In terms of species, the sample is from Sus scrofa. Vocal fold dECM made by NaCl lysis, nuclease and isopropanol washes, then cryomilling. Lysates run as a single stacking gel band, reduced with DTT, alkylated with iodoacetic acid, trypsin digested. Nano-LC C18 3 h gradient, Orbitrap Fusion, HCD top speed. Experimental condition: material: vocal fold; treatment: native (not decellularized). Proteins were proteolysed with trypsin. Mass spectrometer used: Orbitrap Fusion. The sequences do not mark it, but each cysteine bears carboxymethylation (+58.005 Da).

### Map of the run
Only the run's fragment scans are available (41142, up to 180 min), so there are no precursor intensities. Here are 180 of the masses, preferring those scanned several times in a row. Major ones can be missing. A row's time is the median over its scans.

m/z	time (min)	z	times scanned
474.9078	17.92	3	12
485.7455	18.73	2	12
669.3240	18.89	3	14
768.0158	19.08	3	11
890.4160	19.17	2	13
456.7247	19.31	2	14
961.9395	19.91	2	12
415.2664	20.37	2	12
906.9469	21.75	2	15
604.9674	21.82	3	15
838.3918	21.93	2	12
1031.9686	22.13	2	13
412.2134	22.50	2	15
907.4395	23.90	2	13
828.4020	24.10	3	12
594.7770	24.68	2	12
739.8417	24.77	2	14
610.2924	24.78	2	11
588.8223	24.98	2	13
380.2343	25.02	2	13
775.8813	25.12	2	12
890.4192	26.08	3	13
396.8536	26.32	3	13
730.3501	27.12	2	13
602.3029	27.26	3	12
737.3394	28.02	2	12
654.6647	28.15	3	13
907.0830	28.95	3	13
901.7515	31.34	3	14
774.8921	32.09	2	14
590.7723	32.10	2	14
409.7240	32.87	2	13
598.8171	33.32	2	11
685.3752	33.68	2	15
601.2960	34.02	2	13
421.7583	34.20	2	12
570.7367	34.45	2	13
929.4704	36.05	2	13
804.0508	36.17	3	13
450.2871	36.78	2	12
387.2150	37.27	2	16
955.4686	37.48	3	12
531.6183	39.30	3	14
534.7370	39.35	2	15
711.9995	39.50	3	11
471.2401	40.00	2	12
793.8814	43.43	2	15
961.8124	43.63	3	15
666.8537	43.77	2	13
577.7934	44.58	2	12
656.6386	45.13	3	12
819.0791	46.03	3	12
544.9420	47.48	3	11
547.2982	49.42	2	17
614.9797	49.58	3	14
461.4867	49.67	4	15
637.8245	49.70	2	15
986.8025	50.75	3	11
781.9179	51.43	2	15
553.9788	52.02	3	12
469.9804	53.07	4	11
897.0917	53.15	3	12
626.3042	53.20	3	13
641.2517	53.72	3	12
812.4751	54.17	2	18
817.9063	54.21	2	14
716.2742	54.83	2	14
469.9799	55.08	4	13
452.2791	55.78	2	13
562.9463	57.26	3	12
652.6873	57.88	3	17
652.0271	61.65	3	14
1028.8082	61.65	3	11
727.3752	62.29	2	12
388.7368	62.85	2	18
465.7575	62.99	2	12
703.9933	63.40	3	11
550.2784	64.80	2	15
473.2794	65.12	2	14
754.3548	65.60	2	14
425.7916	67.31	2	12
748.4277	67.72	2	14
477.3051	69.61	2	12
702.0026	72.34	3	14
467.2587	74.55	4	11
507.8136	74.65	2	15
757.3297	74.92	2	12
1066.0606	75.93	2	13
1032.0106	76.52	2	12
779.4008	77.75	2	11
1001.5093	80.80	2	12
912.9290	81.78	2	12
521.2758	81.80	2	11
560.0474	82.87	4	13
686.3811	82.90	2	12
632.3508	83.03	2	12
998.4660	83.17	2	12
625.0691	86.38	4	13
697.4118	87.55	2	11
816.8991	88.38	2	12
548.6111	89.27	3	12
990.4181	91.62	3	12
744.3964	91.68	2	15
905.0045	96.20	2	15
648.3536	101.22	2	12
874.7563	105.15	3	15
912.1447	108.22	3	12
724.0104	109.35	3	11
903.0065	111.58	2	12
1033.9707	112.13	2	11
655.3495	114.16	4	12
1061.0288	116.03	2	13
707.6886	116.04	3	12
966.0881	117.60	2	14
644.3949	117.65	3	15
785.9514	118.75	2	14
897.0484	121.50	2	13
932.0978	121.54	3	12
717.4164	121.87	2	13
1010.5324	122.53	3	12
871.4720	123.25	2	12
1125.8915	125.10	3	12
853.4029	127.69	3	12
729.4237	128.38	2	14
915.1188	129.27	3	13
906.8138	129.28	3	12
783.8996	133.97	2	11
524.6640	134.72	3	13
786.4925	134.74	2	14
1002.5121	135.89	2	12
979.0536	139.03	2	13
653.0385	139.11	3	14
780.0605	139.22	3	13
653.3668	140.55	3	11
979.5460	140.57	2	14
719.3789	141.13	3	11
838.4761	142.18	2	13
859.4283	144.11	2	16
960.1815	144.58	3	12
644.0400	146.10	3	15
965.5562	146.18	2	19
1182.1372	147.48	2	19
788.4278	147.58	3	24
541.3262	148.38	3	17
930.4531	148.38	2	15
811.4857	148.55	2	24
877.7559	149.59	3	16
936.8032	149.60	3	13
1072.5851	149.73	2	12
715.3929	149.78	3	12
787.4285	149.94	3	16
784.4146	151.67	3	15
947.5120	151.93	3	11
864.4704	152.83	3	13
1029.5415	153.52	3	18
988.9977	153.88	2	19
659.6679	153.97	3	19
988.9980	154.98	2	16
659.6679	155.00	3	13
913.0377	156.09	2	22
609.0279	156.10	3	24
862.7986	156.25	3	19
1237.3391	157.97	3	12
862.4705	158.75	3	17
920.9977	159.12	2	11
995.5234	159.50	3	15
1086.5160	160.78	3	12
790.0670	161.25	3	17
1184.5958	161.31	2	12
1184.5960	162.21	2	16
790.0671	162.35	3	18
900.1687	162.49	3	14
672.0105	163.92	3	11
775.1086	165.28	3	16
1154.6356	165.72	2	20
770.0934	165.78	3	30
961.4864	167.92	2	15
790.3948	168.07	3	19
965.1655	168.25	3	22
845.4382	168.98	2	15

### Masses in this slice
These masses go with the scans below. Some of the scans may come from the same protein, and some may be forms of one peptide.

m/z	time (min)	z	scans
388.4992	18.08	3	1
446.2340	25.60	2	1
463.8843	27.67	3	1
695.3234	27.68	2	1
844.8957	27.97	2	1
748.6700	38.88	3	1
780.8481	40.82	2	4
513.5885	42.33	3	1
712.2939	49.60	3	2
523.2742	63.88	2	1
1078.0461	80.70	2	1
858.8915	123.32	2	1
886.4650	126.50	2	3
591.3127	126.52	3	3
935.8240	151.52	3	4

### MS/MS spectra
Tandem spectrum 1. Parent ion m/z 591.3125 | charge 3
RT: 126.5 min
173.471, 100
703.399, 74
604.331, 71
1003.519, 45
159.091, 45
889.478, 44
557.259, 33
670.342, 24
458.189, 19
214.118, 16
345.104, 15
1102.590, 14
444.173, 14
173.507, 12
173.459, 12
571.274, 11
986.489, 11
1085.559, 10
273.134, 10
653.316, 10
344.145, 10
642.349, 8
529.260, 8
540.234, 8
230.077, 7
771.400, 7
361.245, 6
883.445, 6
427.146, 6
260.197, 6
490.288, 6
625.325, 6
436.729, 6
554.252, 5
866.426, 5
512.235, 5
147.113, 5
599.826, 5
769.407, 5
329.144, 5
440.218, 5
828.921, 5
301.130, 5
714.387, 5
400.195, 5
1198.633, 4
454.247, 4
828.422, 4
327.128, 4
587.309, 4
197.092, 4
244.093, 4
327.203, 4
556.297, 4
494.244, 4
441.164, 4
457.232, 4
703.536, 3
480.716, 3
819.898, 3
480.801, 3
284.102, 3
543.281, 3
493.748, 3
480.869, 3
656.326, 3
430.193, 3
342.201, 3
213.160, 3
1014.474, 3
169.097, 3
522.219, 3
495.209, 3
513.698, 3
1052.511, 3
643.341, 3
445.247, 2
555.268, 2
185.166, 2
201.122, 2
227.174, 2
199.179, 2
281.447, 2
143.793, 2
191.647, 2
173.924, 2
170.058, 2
Potential peptides: {"VNDDIIVNWVNETLK": "firm"}
Protein: Lymphocyte cytosolic protein 1 (LCP1, A0A4X1SET8)
Assigned peaks: y1 = 147.11, Imm-W = 159.09, internal-IV-CO = 185.17, b2-NH3 = 197.09, internal-II-CO = 199.18, internal-IV = 213.16, b2 = 214.12, internal-II = 227.17, internal-ND = 230.08, internal-NE = 244.09, y2 = 260.20, internal-NW-CO = 273.13, internal-NW = 301.13, internal-IVN = 327.20, b3 = 329.14, internal-DII = 342.20, internal-DDI = 344.15, internal-NDD = 345.10, y3 = 361.25, b4-NH3 = 427.15, y7-NH3++ = 436.73, b4 = 444.17, y7++ = 445.25, internal-DDII = 457.23, internal-NDDI = 458.19, y4 = 490.29, y8-NH3++ = 493.75, a5 = 529.26, b5-NH3 = 540.23, y9-NH3++ = 543.28, b5 = 557.26, y5-NH3 = 587.31, y10-NH3++ = 599.83, y5 = 604.33, a6 = 642.35, b6-NH3 = 653.32, b6 = 670.34, y6 = 703.40, b7 = 769.41, y13-NH3++ = 771.40, y14-NH3++ = 828.42, y14-NH3++ iso1 = 828.92, b8-NH3 = 866.43, b8 = 883.45, y7 = 889.48, y8-NH3 = 986.49, y8 = 1003.52, b9-NH3 = 1052.51, y9-NH3 = 1085.56, y9 = 1102.59

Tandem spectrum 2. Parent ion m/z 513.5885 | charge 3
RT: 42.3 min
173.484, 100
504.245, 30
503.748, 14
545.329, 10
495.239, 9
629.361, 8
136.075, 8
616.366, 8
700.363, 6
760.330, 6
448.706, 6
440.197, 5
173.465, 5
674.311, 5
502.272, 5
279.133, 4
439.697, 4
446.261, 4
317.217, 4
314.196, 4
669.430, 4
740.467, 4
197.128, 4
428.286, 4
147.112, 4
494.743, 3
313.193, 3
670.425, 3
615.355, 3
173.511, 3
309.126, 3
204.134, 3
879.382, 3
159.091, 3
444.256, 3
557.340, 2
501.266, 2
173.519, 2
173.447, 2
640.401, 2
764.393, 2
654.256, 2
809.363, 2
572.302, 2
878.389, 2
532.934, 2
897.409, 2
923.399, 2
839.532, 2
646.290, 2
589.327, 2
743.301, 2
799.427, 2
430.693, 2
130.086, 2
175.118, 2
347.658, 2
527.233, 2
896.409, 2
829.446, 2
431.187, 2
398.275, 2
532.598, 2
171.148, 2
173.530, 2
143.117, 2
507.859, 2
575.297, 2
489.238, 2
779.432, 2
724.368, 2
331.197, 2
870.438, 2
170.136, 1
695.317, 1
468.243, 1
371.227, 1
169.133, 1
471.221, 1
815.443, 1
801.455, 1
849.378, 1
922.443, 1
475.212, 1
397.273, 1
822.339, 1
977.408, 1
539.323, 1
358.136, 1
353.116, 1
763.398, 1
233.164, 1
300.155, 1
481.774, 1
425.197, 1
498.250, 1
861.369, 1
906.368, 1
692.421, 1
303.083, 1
Potential peptides: {"KLENCNYAVELGK": "tentative", "KIENCNYAVELGK": "tentative"}
Protein: Lymphocyte cytosolic protein 1 (LCP1, A0A4X1SET8)
Assigned peaks (best match): y1-NH3 = 130.09, Imm-Y = 136.08, y1 = 147.11, y2 = 204.13, y3 = 317.22, b3 = 371.23, y4 = 446.26, b4-NH3 = 468.24, y5 = 545.33, y6 = 616.37, b5 = 646.29, b6-NH3 = 743.30, b6 = 760.33, y7 = 779.43, b7-NH3 = 906.37, b7 = 923.40, b8-NH3 = 977.41
Likely co-fragmented peptide: KGDVTAQVALQPALK [z=3] - y4 = 428.29, b5 = 501.27, b6 = 572.30, y6 = 669.43, b7 = 700.36, y7 = 740.47, b8 = 799.43, y8 = 839.53

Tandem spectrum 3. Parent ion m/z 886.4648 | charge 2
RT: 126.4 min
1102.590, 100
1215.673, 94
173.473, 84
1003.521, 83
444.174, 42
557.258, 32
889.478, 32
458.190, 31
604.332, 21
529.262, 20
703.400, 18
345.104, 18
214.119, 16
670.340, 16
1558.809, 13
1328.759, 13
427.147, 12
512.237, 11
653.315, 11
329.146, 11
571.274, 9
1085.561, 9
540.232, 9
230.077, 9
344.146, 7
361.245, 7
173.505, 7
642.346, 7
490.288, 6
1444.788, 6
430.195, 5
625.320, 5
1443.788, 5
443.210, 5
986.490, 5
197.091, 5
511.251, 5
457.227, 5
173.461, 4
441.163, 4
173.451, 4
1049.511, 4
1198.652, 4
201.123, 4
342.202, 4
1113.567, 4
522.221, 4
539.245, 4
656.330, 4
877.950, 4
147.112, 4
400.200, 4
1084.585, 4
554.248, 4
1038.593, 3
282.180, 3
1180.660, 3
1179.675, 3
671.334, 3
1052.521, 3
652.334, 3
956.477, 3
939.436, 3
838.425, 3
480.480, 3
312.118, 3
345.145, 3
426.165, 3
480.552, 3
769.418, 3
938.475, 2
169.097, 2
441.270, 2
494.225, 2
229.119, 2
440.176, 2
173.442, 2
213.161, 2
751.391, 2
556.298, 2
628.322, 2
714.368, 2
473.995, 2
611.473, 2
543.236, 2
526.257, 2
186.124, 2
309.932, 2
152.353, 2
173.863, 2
The same neutral mass as scan 1, at another charge and at about the same time. The peaks in common include scan 1's y1, y3, y4, y5, y6, y7, y8 and y9.
Potential peptides: {"VNDDIIVNWVNETLK": "firm"}
Protein: Lymphocyte cytosolic protein 1 (LCP1, A0A4X1SET8)
Assigned peaks: y1 = 147.11, a2 = 186.12, b2-NH3 = 197.09, internal-DI-CO = 201.12, internal-IV = 213.16, b2 = 214.12, internal-DI = 229.12, internal-ND = 230.08, b3-NH3 = 312.12, b3 = 329.15, internal-DII = 342.20, internal-DDI = 344.15, internal-NDD = 345.10, y3 = 361.25, internal-VNW = 400.20, b4-H2O = 426.17, b4-NH3 = 427.15, internal-DIIV = 441.27, b4 = 444.17, internal-DDII = 457.23, internal-NDDI = 458.19, y4 = 490.29, a5 = 529.26, b5-H2O = 539.25, b5-NH3 = 540.23, b5 = 557.26, y5 = 604.33, a6 = 642.35, b6-H2O = 652.33, b6-NH3 = 653.32, b6 = 670.34, y6 = 703.40, prec-NH3++ = 877.95, y7 = 889.48, y8-NH3 = 986.49, y8 = 1003.52, y9-H2O = 1084.59, y9-NH3 = 1085.56, y9 = 1102.59, y10-NH3 = 1198.65, y10 = 1215.67, y11 = 1328.76, y12 = 1443.79, y12 iso1 = 1444.79, y13 = 1558.81

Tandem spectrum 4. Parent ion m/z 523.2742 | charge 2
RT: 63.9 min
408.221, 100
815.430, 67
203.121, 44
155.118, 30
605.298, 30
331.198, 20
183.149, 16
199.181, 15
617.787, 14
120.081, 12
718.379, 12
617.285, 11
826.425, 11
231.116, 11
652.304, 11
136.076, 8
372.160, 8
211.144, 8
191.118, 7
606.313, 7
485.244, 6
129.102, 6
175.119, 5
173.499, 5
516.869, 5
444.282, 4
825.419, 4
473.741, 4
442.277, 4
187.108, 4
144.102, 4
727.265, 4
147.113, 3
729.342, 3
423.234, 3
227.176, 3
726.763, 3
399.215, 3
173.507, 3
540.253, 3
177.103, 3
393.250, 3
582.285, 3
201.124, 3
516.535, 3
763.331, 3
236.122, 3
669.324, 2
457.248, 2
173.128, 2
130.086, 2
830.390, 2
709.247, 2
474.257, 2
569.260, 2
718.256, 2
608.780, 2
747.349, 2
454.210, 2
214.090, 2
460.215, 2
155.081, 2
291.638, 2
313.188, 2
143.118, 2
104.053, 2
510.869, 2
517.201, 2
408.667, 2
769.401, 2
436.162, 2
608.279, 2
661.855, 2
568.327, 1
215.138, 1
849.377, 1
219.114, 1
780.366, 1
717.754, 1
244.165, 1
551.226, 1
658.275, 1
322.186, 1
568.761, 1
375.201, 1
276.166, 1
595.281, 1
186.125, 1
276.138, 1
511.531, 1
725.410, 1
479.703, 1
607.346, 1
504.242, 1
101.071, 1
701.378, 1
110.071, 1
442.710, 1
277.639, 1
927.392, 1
Potential peptides: {"VMPICLPSK": "firm"}
Protein: Haptoglobin (HP, Q8SPS7)
Assigned peaks: Imm-M = 104.05, y1-H2O = 129.10, y1-NH3 = 130.09, y1 = 147.11, internal-PI-CO = 183.15, a2 = 203.12, internal-PI = 211.14, b2 = 231.12, y3-H2O = 313.19, y3 = 331.20, internal-PIC = 372.16, y7-H2O++ = 399.22, y7++ = 408.22, y4 = 444.28, y8++ = 473.74, internal-PICL = 485.24, y5 = 605.30, internal-PICLPS = 669.32, y6 = 718.38, y7 = 815.43

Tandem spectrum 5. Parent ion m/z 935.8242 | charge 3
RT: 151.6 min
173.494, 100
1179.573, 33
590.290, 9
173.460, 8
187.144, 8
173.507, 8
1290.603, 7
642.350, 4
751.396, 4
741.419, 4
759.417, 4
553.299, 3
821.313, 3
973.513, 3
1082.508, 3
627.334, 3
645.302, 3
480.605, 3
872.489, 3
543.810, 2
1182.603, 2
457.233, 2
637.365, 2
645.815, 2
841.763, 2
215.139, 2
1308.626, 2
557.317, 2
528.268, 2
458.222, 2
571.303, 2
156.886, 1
Potential peptides: {"TISSSLAVVDLIDAIQPGCINYDLVK": "good"}
Protein: a variant or close relative of Lymphocyte cytosolic protein 1 (LCP1, A0A4X1SET8)
Assigned peaks: a2 = 187.14, b2 = 215.14, b5-H2O = 458.22, b6-H2O = 571.30, y10++ = 590.29, y5 = 637.37, b7-H2O = 642.35, y11-H2O++ = 645.30, y11-NH3++ = 645.82, b8-H2O = 741.42, y6 = 751.40, b8 = 759.42, b10 = 973.51, y9 = 1082.51, y10 = 1179.57, y11-NH3 = 1290.60

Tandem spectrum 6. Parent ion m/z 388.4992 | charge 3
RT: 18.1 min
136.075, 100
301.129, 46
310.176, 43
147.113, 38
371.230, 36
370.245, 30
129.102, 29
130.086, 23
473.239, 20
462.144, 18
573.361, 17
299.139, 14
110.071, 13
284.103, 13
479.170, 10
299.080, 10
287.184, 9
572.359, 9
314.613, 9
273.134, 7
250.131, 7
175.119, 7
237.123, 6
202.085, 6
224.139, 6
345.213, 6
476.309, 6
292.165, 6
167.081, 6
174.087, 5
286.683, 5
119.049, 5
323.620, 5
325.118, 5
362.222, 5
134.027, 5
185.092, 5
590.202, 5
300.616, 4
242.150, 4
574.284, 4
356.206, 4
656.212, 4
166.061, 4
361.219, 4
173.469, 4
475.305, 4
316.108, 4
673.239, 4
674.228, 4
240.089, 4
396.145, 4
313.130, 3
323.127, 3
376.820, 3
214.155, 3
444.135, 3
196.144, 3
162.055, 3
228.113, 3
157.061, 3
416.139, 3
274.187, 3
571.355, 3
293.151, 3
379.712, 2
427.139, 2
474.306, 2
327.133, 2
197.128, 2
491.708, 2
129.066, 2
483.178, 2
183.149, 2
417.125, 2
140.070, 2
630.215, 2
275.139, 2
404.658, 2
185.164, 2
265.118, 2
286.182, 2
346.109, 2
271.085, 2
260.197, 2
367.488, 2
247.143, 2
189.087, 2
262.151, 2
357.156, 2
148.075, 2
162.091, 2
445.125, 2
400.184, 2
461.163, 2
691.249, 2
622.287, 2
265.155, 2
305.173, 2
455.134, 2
Potential peptides: {"YHCQTYYK": "firm"}
Protein: Haptoglobin (HP, Q8SPS7)
Assigned peaks: Imm-H = 110.07, y1-H2O = 129.10, y1-NH3 = 130.09, Imm-Y = 136.08, y1 = 147.11, y3++ = 237.12, internal-TY = 265.12, internal-HC-CO = 271.09, a2 = 273.13, y2-H2O = 292.17, y2-NH3 = 293.15, internal-HC = 299.08, internal-YY-CO = 299.14, b2 = 301.13, y2 = 310.18, internal-YY = 327.13, internal-HCQ = 427.14, b3-H2O = 444.14, b3 = 462.14, y3 = 473.24, y7-H2O++ = 491.71, y4 = 574.28, b4 = 590.20, b5-H2O = 673.24, b5-NH3 = 674.23, b5 = 691.25

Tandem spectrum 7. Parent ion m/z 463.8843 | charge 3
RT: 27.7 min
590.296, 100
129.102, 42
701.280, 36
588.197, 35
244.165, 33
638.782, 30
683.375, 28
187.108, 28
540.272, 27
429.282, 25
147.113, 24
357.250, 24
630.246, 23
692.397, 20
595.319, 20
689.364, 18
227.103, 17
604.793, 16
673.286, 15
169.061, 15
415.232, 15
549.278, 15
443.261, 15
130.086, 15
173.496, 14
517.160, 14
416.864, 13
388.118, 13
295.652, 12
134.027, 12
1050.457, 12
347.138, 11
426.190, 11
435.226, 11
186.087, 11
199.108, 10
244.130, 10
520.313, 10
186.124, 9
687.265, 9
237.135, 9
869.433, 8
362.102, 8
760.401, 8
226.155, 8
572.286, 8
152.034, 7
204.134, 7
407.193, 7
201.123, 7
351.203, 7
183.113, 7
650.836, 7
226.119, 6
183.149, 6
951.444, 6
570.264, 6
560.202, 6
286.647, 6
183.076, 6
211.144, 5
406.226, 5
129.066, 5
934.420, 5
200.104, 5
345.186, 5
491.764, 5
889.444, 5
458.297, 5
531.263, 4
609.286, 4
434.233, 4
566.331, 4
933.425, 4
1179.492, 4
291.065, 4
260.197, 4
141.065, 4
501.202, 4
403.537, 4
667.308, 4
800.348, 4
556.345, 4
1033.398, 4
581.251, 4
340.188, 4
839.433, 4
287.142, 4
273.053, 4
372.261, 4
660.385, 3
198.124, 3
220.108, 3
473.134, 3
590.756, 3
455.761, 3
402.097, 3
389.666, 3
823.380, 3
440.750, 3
Potential peptides: {"LPECEAVCGKPK": "firm"}
Protein: Haptoglobin (HP, Q8SPS7)
Assigned peaks: y1-H2O = 129.10, y1-NH3 = 130.09, y1 = 147.11, a2 = 183.15, b2 = 211.14, y2-H2O = 226.16, y2 = 244.17, y5-NH3++ = 287.14, y5++ = 295.65, b3 = 340.19, y6++ = 345.19, internal-CGK = 347.14, internal-CEA = 362.10, y3 = 372.26, internal-PEC = 388.12, y11+++ = 426.19, y4 = 429.28, b4 = 501.20, internal-PECE = 517.16, y10-H2O++ = 581.25, internal-PECEA = 588.20, y5 = 590.30, b5 = 630.25, y11++ = 638.78, a6 = 673.29, internal-PECEAV = 687.27, y6 = 689.36, b6 = 701.28, y7 = 760.40, b7 = 800.35, y8 = 889.44, y9 = 1050.46, y10 = 1179.49

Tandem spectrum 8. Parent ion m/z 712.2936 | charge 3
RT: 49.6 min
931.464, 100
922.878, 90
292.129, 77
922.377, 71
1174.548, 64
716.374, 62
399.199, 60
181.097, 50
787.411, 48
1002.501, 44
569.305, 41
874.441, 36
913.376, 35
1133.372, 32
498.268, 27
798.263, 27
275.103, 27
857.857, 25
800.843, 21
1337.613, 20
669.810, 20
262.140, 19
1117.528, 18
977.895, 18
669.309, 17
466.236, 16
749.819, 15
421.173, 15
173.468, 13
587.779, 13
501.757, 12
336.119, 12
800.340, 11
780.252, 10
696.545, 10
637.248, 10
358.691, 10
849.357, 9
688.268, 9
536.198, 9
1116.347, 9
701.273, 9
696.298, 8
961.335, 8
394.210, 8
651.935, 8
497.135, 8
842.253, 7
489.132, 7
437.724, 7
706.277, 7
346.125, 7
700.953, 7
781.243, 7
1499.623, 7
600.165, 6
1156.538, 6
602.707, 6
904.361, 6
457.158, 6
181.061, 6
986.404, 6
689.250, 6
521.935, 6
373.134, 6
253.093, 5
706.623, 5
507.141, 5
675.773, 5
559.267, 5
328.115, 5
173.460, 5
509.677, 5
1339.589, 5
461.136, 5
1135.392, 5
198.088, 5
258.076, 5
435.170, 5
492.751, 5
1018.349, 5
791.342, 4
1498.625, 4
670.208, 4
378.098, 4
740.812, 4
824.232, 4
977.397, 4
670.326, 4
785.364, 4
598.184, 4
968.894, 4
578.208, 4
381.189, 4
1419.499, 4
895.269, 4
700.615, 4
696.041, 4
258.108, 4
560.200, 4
Potential peptides: {"YQEDTCYGDAGSAFAVHDK": "firm"}
Protein: Haptoglobin (HP, Q8SPS7)
Assigned peaks: internal-HD = 253.09, internal-QE = 258.11, y2 = 262.14, b2-NH3 = 275.10, b2 = 292.13, internal-EDT-H2O = 328.12, internal-YGD = 336.12, internal-EDT = 346.13, y6++ = 358.69, internal-QED = 373.13, internal-DTC = 378.10, y3-H2O = 381.19, y7++ = 394.21, y3 = 399.20, b3 = 421.17, y8++ = 437.72, y9++ = 466.24, y10-H2O++ = 492.75, internal-CYGD = 497.14, y4 = 498.27, y10++ = 501.76, internal-EDTC = 507.14, b4 = 536.20, y11++ = 559.27, y5 = 569.31, y12++ = 587.78, b5 = 637.25, y13++ = 669.31, y13++ iso1 = 669.81, prec-NH3+++ = 706.62, y6 = 716.37, y14-H2O++ = 740.81, y14++ = 749.82, b6-H2O = 780.25, b6-NH3 = 781.24, y7 = 787.41, y15-H2O++ = 791.34, b6 = 798.26, y15++ = 800.34, y15++ iso1 = 800.84, y16++ = 857.86, y8 = 874.44, y17-H2O++ = 913.38, y17++ = 922.38, y17++ iso1 = 922.88, y9 = 931.46, y18-H2O++ = 977.40, y18-NH3++ = 977.90, y18++ = 986.40, y10 = 1002.50, b8 = 1018.35, b9-NH3 = 1116.35, y11 = 1117.53, b9 = 1133.37, y12-H2O = 1156.54, y12 = 1174.55, y13 = 1337.61, b13 = 1419.50, y14 = 1498.63, y14 iso1 = 1499.62

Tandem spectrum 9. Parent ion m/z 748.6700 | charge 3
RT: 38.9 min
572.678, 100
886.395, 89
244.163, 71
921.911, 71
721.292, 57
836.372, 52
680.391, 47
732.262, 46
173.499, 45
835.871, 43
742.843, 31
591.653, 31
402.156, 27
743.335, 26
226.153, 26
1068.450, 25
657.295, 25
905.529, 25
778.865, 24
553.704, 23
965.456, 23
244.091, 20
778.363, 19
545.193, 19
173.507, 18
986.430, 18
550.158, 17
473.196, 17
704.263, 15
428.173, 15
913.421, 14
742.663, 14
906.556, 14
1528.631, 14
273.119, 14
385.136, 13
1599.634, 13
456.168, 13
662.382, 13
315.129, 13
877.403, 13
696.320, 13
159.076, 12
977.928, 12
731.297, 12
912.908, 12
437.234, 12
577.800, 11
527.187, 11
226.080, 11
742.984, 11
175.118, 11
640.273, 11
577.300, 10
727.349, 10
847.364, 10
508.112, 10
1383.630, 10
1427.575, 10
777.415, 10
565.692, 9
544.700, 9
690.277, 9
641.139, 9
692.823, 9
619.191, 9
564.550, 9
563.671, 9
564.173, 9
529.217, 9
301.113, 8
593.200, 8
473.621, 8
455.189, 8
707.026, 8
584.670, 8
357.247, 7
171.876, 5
Potential peptides: {"TGNEATDATDDSCPKPPEIPK": "firm"}
Protein: Haptoglobin (HP, Q8SPS7)
Assigned peaks: b2 = 159.08, internal-NE-H2O = 226.08, y2-H2O = 226.15, internal-NE = 244.09, y2 = 244.16, b3 = 273.12, internal-GNE = 301.11, internal-NEA = 315.13, y3 = 357.25, b4-NH3 = 385.14, b4 = 402.16, internal-PPEI = 437.23, b5-H2O = 455.19, b5-NH3 = 456.17, b5 = 473.20, y10++ = 577.30, y10++ iso1 = 577.80, y6-H2O = 662.38, y6 = 680.39, prec-H2O+++ = 742.66, y13++ = 742.84, prec-NH3+++ = 742.98, y14++ = 778.36, y14++ iso1 = 778.87, y15++ = 835.87, y15++ iso1 = 836.37, y16-H2O++ = 877.40, y16++ = 886.40, y8 = 905.53, y17-H2O++ = 912.91, y17-NH3++ = 913.42, y17++ = 921.91, y18-NH3++ = 977.93, y18++ = 986.43, y12 = 1383.63

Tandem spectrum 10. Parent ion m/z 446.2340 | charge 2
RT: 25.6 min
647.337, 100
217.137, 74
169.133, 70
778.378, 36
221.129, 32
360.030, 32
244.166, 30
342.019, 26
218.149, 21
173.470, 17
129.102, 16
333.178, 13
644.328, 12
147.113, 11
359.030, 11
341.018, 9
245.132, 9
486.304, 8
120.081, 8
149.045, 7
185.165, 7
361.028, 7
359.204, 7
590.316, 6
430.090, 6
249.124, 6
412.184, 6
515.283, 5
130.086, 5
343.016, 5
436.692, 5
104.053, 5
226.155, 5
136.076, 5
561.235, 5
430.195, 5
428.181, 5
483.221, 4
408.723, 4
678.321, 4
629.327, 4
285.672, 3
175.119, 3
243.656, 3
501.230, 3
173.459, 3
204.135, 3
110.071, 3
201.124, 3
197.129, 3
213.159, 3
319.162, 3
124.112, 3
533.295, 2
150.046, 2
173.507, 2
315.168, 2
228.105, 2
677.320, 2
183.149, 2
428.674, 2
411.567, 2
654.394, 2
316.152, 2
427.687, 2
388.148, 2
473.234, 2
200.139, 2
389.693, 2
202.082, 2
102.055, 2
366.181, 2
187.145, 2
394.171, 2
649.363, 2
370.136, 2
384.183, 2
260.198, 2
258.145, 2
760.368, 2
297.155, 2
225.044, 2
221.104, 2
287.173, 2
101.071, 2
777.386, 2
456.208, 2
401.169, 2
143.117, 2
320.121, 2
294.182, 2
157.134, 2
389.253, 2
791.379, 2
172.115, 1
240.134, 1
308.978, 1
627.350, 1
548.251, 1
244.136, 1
Potential peptides: {"IMGGSLDAK": "firm"}
Protein: Haptoglobin (HP, Q8SPS7)
Assigned peaks: Imm-M = 104.05, y1-H2O = 129.10, y1-NH3 = 130.09, y1 = 147.11, y2-H2O = 200.14, y2-NH3 = 201.12, internal-GGS = 202.08, a2 = 217.14, y2 = 218.15, b2 = 245.13, y5-H2O++ = 258.15, y3-H2O = 315.17, y3-NH3 = 316.15, y3 = 333.18, y8++ = 389.69, y5-H2O = 515.28, y5 = 533.30, y6 = 590.32, y7-H2O = 629.33, y7 = 647.34, y8-H2O = 760.37, y8 = 778.38

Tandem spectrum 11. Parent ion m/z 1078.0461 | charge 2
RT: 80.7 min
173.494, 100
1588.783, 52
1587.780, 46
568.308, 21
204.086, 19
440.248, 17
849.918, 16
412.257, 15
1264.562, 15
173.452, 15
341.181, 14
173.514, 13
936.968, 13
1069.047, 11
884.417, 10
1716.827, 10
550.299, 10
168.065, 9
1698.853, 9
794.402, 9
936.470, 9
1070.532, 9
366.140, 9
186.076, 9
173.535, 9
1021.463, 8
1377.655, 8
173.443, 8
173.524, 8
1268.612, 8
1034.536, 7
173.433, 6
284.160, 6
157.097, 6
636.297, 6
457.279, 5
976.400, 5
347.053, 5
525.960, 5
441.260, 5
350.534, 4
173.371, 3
Potential peptides: {"SPVGVQPILNEHTFCAGLSK": "firm"}
Protein: Haptoglobin (HP, Q8SPS7)
Assigned peaks: a2 = 157.10, b3 = 284.16, b4 = 341.18, a5 = 412.26, b5 = 440.25, y5-H2O = 457.28, b6-H2O = 550.30, b6 = 568.31, y6 = 636.30, y14++ = 794.40, y15-NH3++ = 849.92, y8 = 884.42, y17++ = 936.47, y17++ iso1 = 936.97, y19++ = 1034.54, prec-H2O++ = 1069.05, y11 = 1264.56, y12 = 1377.66, y14 = 1587.78, y14 iso1 = 1588.78

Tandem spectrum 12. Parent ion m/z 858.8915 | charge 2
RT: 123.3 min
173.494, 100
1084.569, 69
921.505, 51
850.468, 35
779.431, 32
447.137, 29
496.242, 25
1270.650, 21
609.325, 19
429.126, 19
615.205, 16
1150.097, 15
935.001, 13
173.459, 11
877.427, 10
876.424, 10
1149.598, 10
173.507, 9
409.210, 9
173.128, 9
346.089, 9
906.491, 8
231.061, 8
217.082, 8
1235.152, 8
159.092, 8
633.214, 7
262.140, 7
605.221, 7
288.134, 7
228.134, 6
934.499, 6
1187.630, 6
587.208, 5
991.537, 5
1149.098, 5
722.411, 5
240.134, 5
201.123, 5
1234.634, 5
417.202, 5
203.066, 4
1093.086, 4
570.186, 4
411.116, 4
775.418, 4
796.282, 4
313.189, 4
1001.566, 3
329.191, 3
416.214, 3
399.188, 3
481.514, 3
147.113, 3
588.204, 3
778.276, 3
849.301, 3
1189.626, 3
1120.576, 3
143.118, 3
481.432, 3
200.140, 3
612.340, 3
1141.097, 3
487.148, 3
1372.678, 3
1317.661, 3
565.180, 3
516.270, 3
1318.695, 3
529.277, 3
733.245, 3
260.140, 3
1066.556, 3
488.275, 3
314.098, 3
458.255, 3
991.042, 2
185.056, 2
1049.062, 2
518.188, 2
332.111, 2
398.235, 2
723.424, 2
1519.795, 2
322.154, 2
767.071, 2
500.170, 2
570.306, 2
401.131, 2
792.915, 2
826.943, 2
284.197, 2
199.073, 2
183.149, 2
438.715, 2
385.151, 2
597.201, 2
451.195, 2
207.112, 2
Potential peptides: {"DDDTWYAAGILSFDK": "firm"}
Protein: Haptoglobin (HP, Q8SPS7)
Assigned peaks: y1 = 147.11, Imm-W = 159.09, internal-LS-CO = 173.13, internal-DT-H2O = 199.07, internal-LS = 201.12, a2 = 203.07, internal-DT = 217.08, b2 = 231.06, internal-TW-CO = 260.14, y2 = 262.14, internal-GIL = 284.20, internal-TW = 288.13, internal-AAGI = 313.19, internal-DDT-H2O = 314.10, internal-DDT = 332.11, b3 = 346.09, y3 = 409.21, b4-H2O = 429.13, b4 = 447.14, internal-TWY = 451.20, y4 = 496.24, internal-DDTW = 518.19, a5 = 605.22, y5 = 609.33, b5-H2O = 615.21, b5 = 633.21, y6 = 722.41, b6-H2O = 778.28, y7 = 779.43, b6 = 796.28, b7-H2O = 849.30, y8 = 850.47, y9 = 921.51, y10-H2O = 1066.56, y10 = 1084.57, y11 = 1270.65

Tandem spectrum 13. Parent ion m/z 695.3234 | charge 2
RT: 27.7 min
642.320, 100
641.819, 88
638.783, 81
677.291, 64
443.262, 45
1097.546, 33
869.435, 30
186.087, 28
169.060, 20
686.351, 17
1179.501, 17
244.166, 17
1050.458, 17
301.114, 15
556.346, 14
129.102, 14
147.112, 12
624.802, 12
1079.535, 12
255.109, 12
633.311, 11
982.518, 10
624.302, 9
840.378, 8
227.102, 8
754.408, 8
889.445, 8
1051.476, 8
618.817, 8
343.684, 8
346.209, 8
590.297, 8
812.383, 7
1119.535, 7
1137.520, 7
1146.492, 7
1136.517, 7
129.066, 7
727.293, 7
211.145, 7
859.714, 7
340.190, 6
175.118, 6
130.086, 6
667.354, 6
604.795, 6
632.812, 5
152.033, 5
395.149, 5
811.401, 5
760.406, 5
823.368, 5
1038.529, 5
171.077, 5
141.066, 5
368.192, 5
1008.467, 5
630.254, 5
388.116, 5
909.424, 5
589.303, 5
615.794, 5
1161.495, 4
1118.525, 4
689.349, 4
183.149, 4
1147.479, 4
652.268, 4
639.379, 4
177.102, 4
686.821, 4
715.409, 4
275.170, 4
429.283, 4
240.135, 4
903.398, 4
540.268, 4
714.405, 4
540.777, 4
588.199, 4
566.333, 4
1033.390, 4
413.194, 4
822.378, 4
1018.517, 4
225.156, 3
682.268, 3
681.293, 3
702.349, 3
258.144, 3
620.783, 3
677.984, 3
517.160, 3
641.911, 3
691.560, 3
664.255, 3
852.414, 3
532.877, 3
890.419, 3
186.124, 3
The same neutral mass as scan 7, in a different charge state and at about the same time. Recurring here: that scan's y2, y4, y5, y7, y8, y9, y10 and y11++.
Potential peptides: {"LPECEAVCGKPK": "firm"}
Protein: Haptoglobin (HP, Q8SPS7)
Assigned peaks: y1-H2O = 129.10, y1-NH3 = 130.09, y1 = 147.11, a2 = 183.15, b2 = 211.15, y2 = 244.17, b3 = 340.19, internal-PEC = 388.12, y4 = 429.28, internal-PECE = 517.16, internal-PECEA = 588.20, y5 = 590.30, b5 = 630.25, y11++ = 638.78, prec-NH3++ = 686.82, y7 = 760.41, y8 = 889.45, y9 = 1050.46, b10 = 1146.49, y10-H2O = 1161.50, y10 = 1179.50

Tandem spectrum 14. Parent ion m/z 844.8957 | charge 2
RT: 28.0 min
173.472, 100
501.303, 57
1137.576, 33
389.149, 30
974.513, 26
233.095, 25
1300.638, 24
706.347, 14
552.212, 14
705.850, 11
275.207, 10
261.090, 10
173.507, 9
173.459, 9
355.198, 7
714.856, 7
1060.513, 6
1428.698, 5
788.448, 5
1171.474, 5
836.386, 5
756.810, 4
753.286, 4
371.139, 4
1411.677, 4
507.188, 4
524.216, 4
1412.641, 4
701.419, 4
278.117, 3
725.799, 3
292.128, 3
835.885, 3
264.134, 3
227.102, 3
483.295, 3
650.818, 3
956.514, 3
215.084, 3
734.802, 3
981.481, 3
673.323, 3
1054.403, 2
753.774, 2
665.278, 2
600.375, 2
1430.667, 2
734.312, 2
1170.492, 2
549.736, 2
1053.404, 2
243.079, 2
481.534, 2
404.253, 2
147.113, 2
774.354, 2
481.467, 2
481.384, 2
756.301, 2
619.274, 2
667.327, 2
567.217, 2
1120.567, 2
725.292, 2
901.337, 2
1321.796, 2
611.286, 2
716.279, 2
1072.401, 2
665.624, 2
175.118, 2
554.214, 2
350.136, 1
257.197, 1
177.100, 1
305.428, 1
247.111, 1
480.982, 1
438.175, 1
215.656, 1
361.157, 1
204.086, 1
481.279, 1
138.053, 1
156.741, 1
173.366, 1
Potential peptides: {"CVQYYEGSTVPEKK": "firm"}
Protein: Haptoglobin (HP, Q8SPS7)
Assigned peaks: y1 = 147.11, internal-PE = 227.10, a2 = 233.10, b2-H2O = 243.08, y2-H2O = 257.20, b2 = 261.09, internal-QY-CO = 264.13, y2 = 275.21, internal-QY = 292.13, internal-YEG = 350.14, internal-PEK = 355.20, a3 = 361.16, b3-H2O = 371.14, b3 = 389.15, y3 = 404.25, y4-H2O = 483.30, y4 = 501.30, a4 = 524.22, b4 = 552.21, y5 = 600.38, y11++ = 650.82, y6 = 701.42, y12-H2O++ = 705.85, y12-H2O++ iso1 = 706.35, y12++ = 714.86, y7 = 788.45, prec-H2O++ = 835.89, prec-NH3++ = 836.39, b7 = 901.34, y9 = 974.51, y10 = 1137.58, y11 = 1300.64, y12-NH3 = 1411.68, y12 = 1428.70

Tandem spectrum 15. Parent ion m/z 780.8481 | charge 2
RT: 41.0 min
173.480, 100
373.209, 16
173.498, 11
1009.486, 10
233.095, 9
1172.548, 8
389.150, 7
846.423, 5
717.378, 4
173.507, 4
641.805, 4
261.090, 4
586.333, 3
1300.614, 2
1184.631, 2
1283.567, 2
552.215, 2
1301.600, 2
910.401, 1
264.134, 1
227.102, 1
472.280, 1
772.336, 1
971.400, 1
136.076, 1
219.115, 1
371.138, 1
Relative to scan 14, the neutral mass is about 128.10 Da lighter. Shared peaks include scan 14's b2, b3 and b4. Moved by the same mass: scan 14's y4 to 373.21 (y3 here), y5 to 472.28 (y4 here), y9 to 846.42 (y8 here), y10 to 1009.49 (y9 here), y11 to 1172.55 (y10 here).
Potential peptides: {"CVQYYEGSTVPEK": "firm"}
Protein: Haptoglobin (HP, Q8SPS7)
Assigned peaks: Imm-Y = 136.08, a2 = 233.10, b2 = 261.09, b3-H2O = 371.14, y3 = 373.21, b3 = 389.15, y4 = 472.28, b4 = 552.22, y11-H2O++ = 641.81, y7 = 717.38, prec-NH3++ = 772.34, y8 = 846.42, y9 = 1009.49, y10 = 1172.55, y11-NH3 = 1283.57, y11 = 1300.61

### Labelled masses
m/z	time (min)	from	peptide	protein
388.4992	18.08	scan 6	YHCQTYYK	HP
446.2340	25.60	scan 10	IMGGSLDAK	HP
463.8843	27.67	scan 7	LPECEAVCGKPK	HP
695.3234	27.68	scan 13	LPECEAVCGKPK	HP
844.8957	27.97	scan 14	CVQYYEGSTVPEKK	HP
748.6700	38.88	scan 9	TGNEATDATDDSCPKPPEIPK	HP
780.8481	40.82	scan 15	CVQYYEGSTVPEK	HP
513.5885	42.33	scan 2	KLENCNYAVELGK (I or L uncertain)	LCP1
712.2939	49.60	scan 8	YQEDTCYGDAGSAFAVHDK	HP
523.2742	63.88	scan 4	VMPICLPSK	HP
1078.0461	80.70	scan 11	SPVGVQPILNEHTFCAGLSK	HP
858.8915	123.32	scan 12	DDDTWYAAGILSFDK	HP
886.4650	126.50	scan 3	VNDDIIVNWVNETLK	LCP1
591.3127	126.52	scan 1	VNDDIIVNWVNETLK	LCP1
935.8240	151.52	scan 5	TISSSLAVVDLIDAIQPGCINYDLVK	a variant or close relative of LCP1

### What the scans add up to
- Scans 1, 2, 3 and 5: 3 peptides of Lymphocyte cytosolic protein 1 (LCP1, A0A4X1SET8) or of its close relatives.
- Scans 4, 6, 7, 8, 9, 10, 11, 12, 13, 14 and 15: 10 peptides of Haptoglobin (HP, Q8SPS7). These scans cover residues 21-41, 50-57, 83-94, 103-111, 203-211, 250-263 and 267-320 of its 347 residues.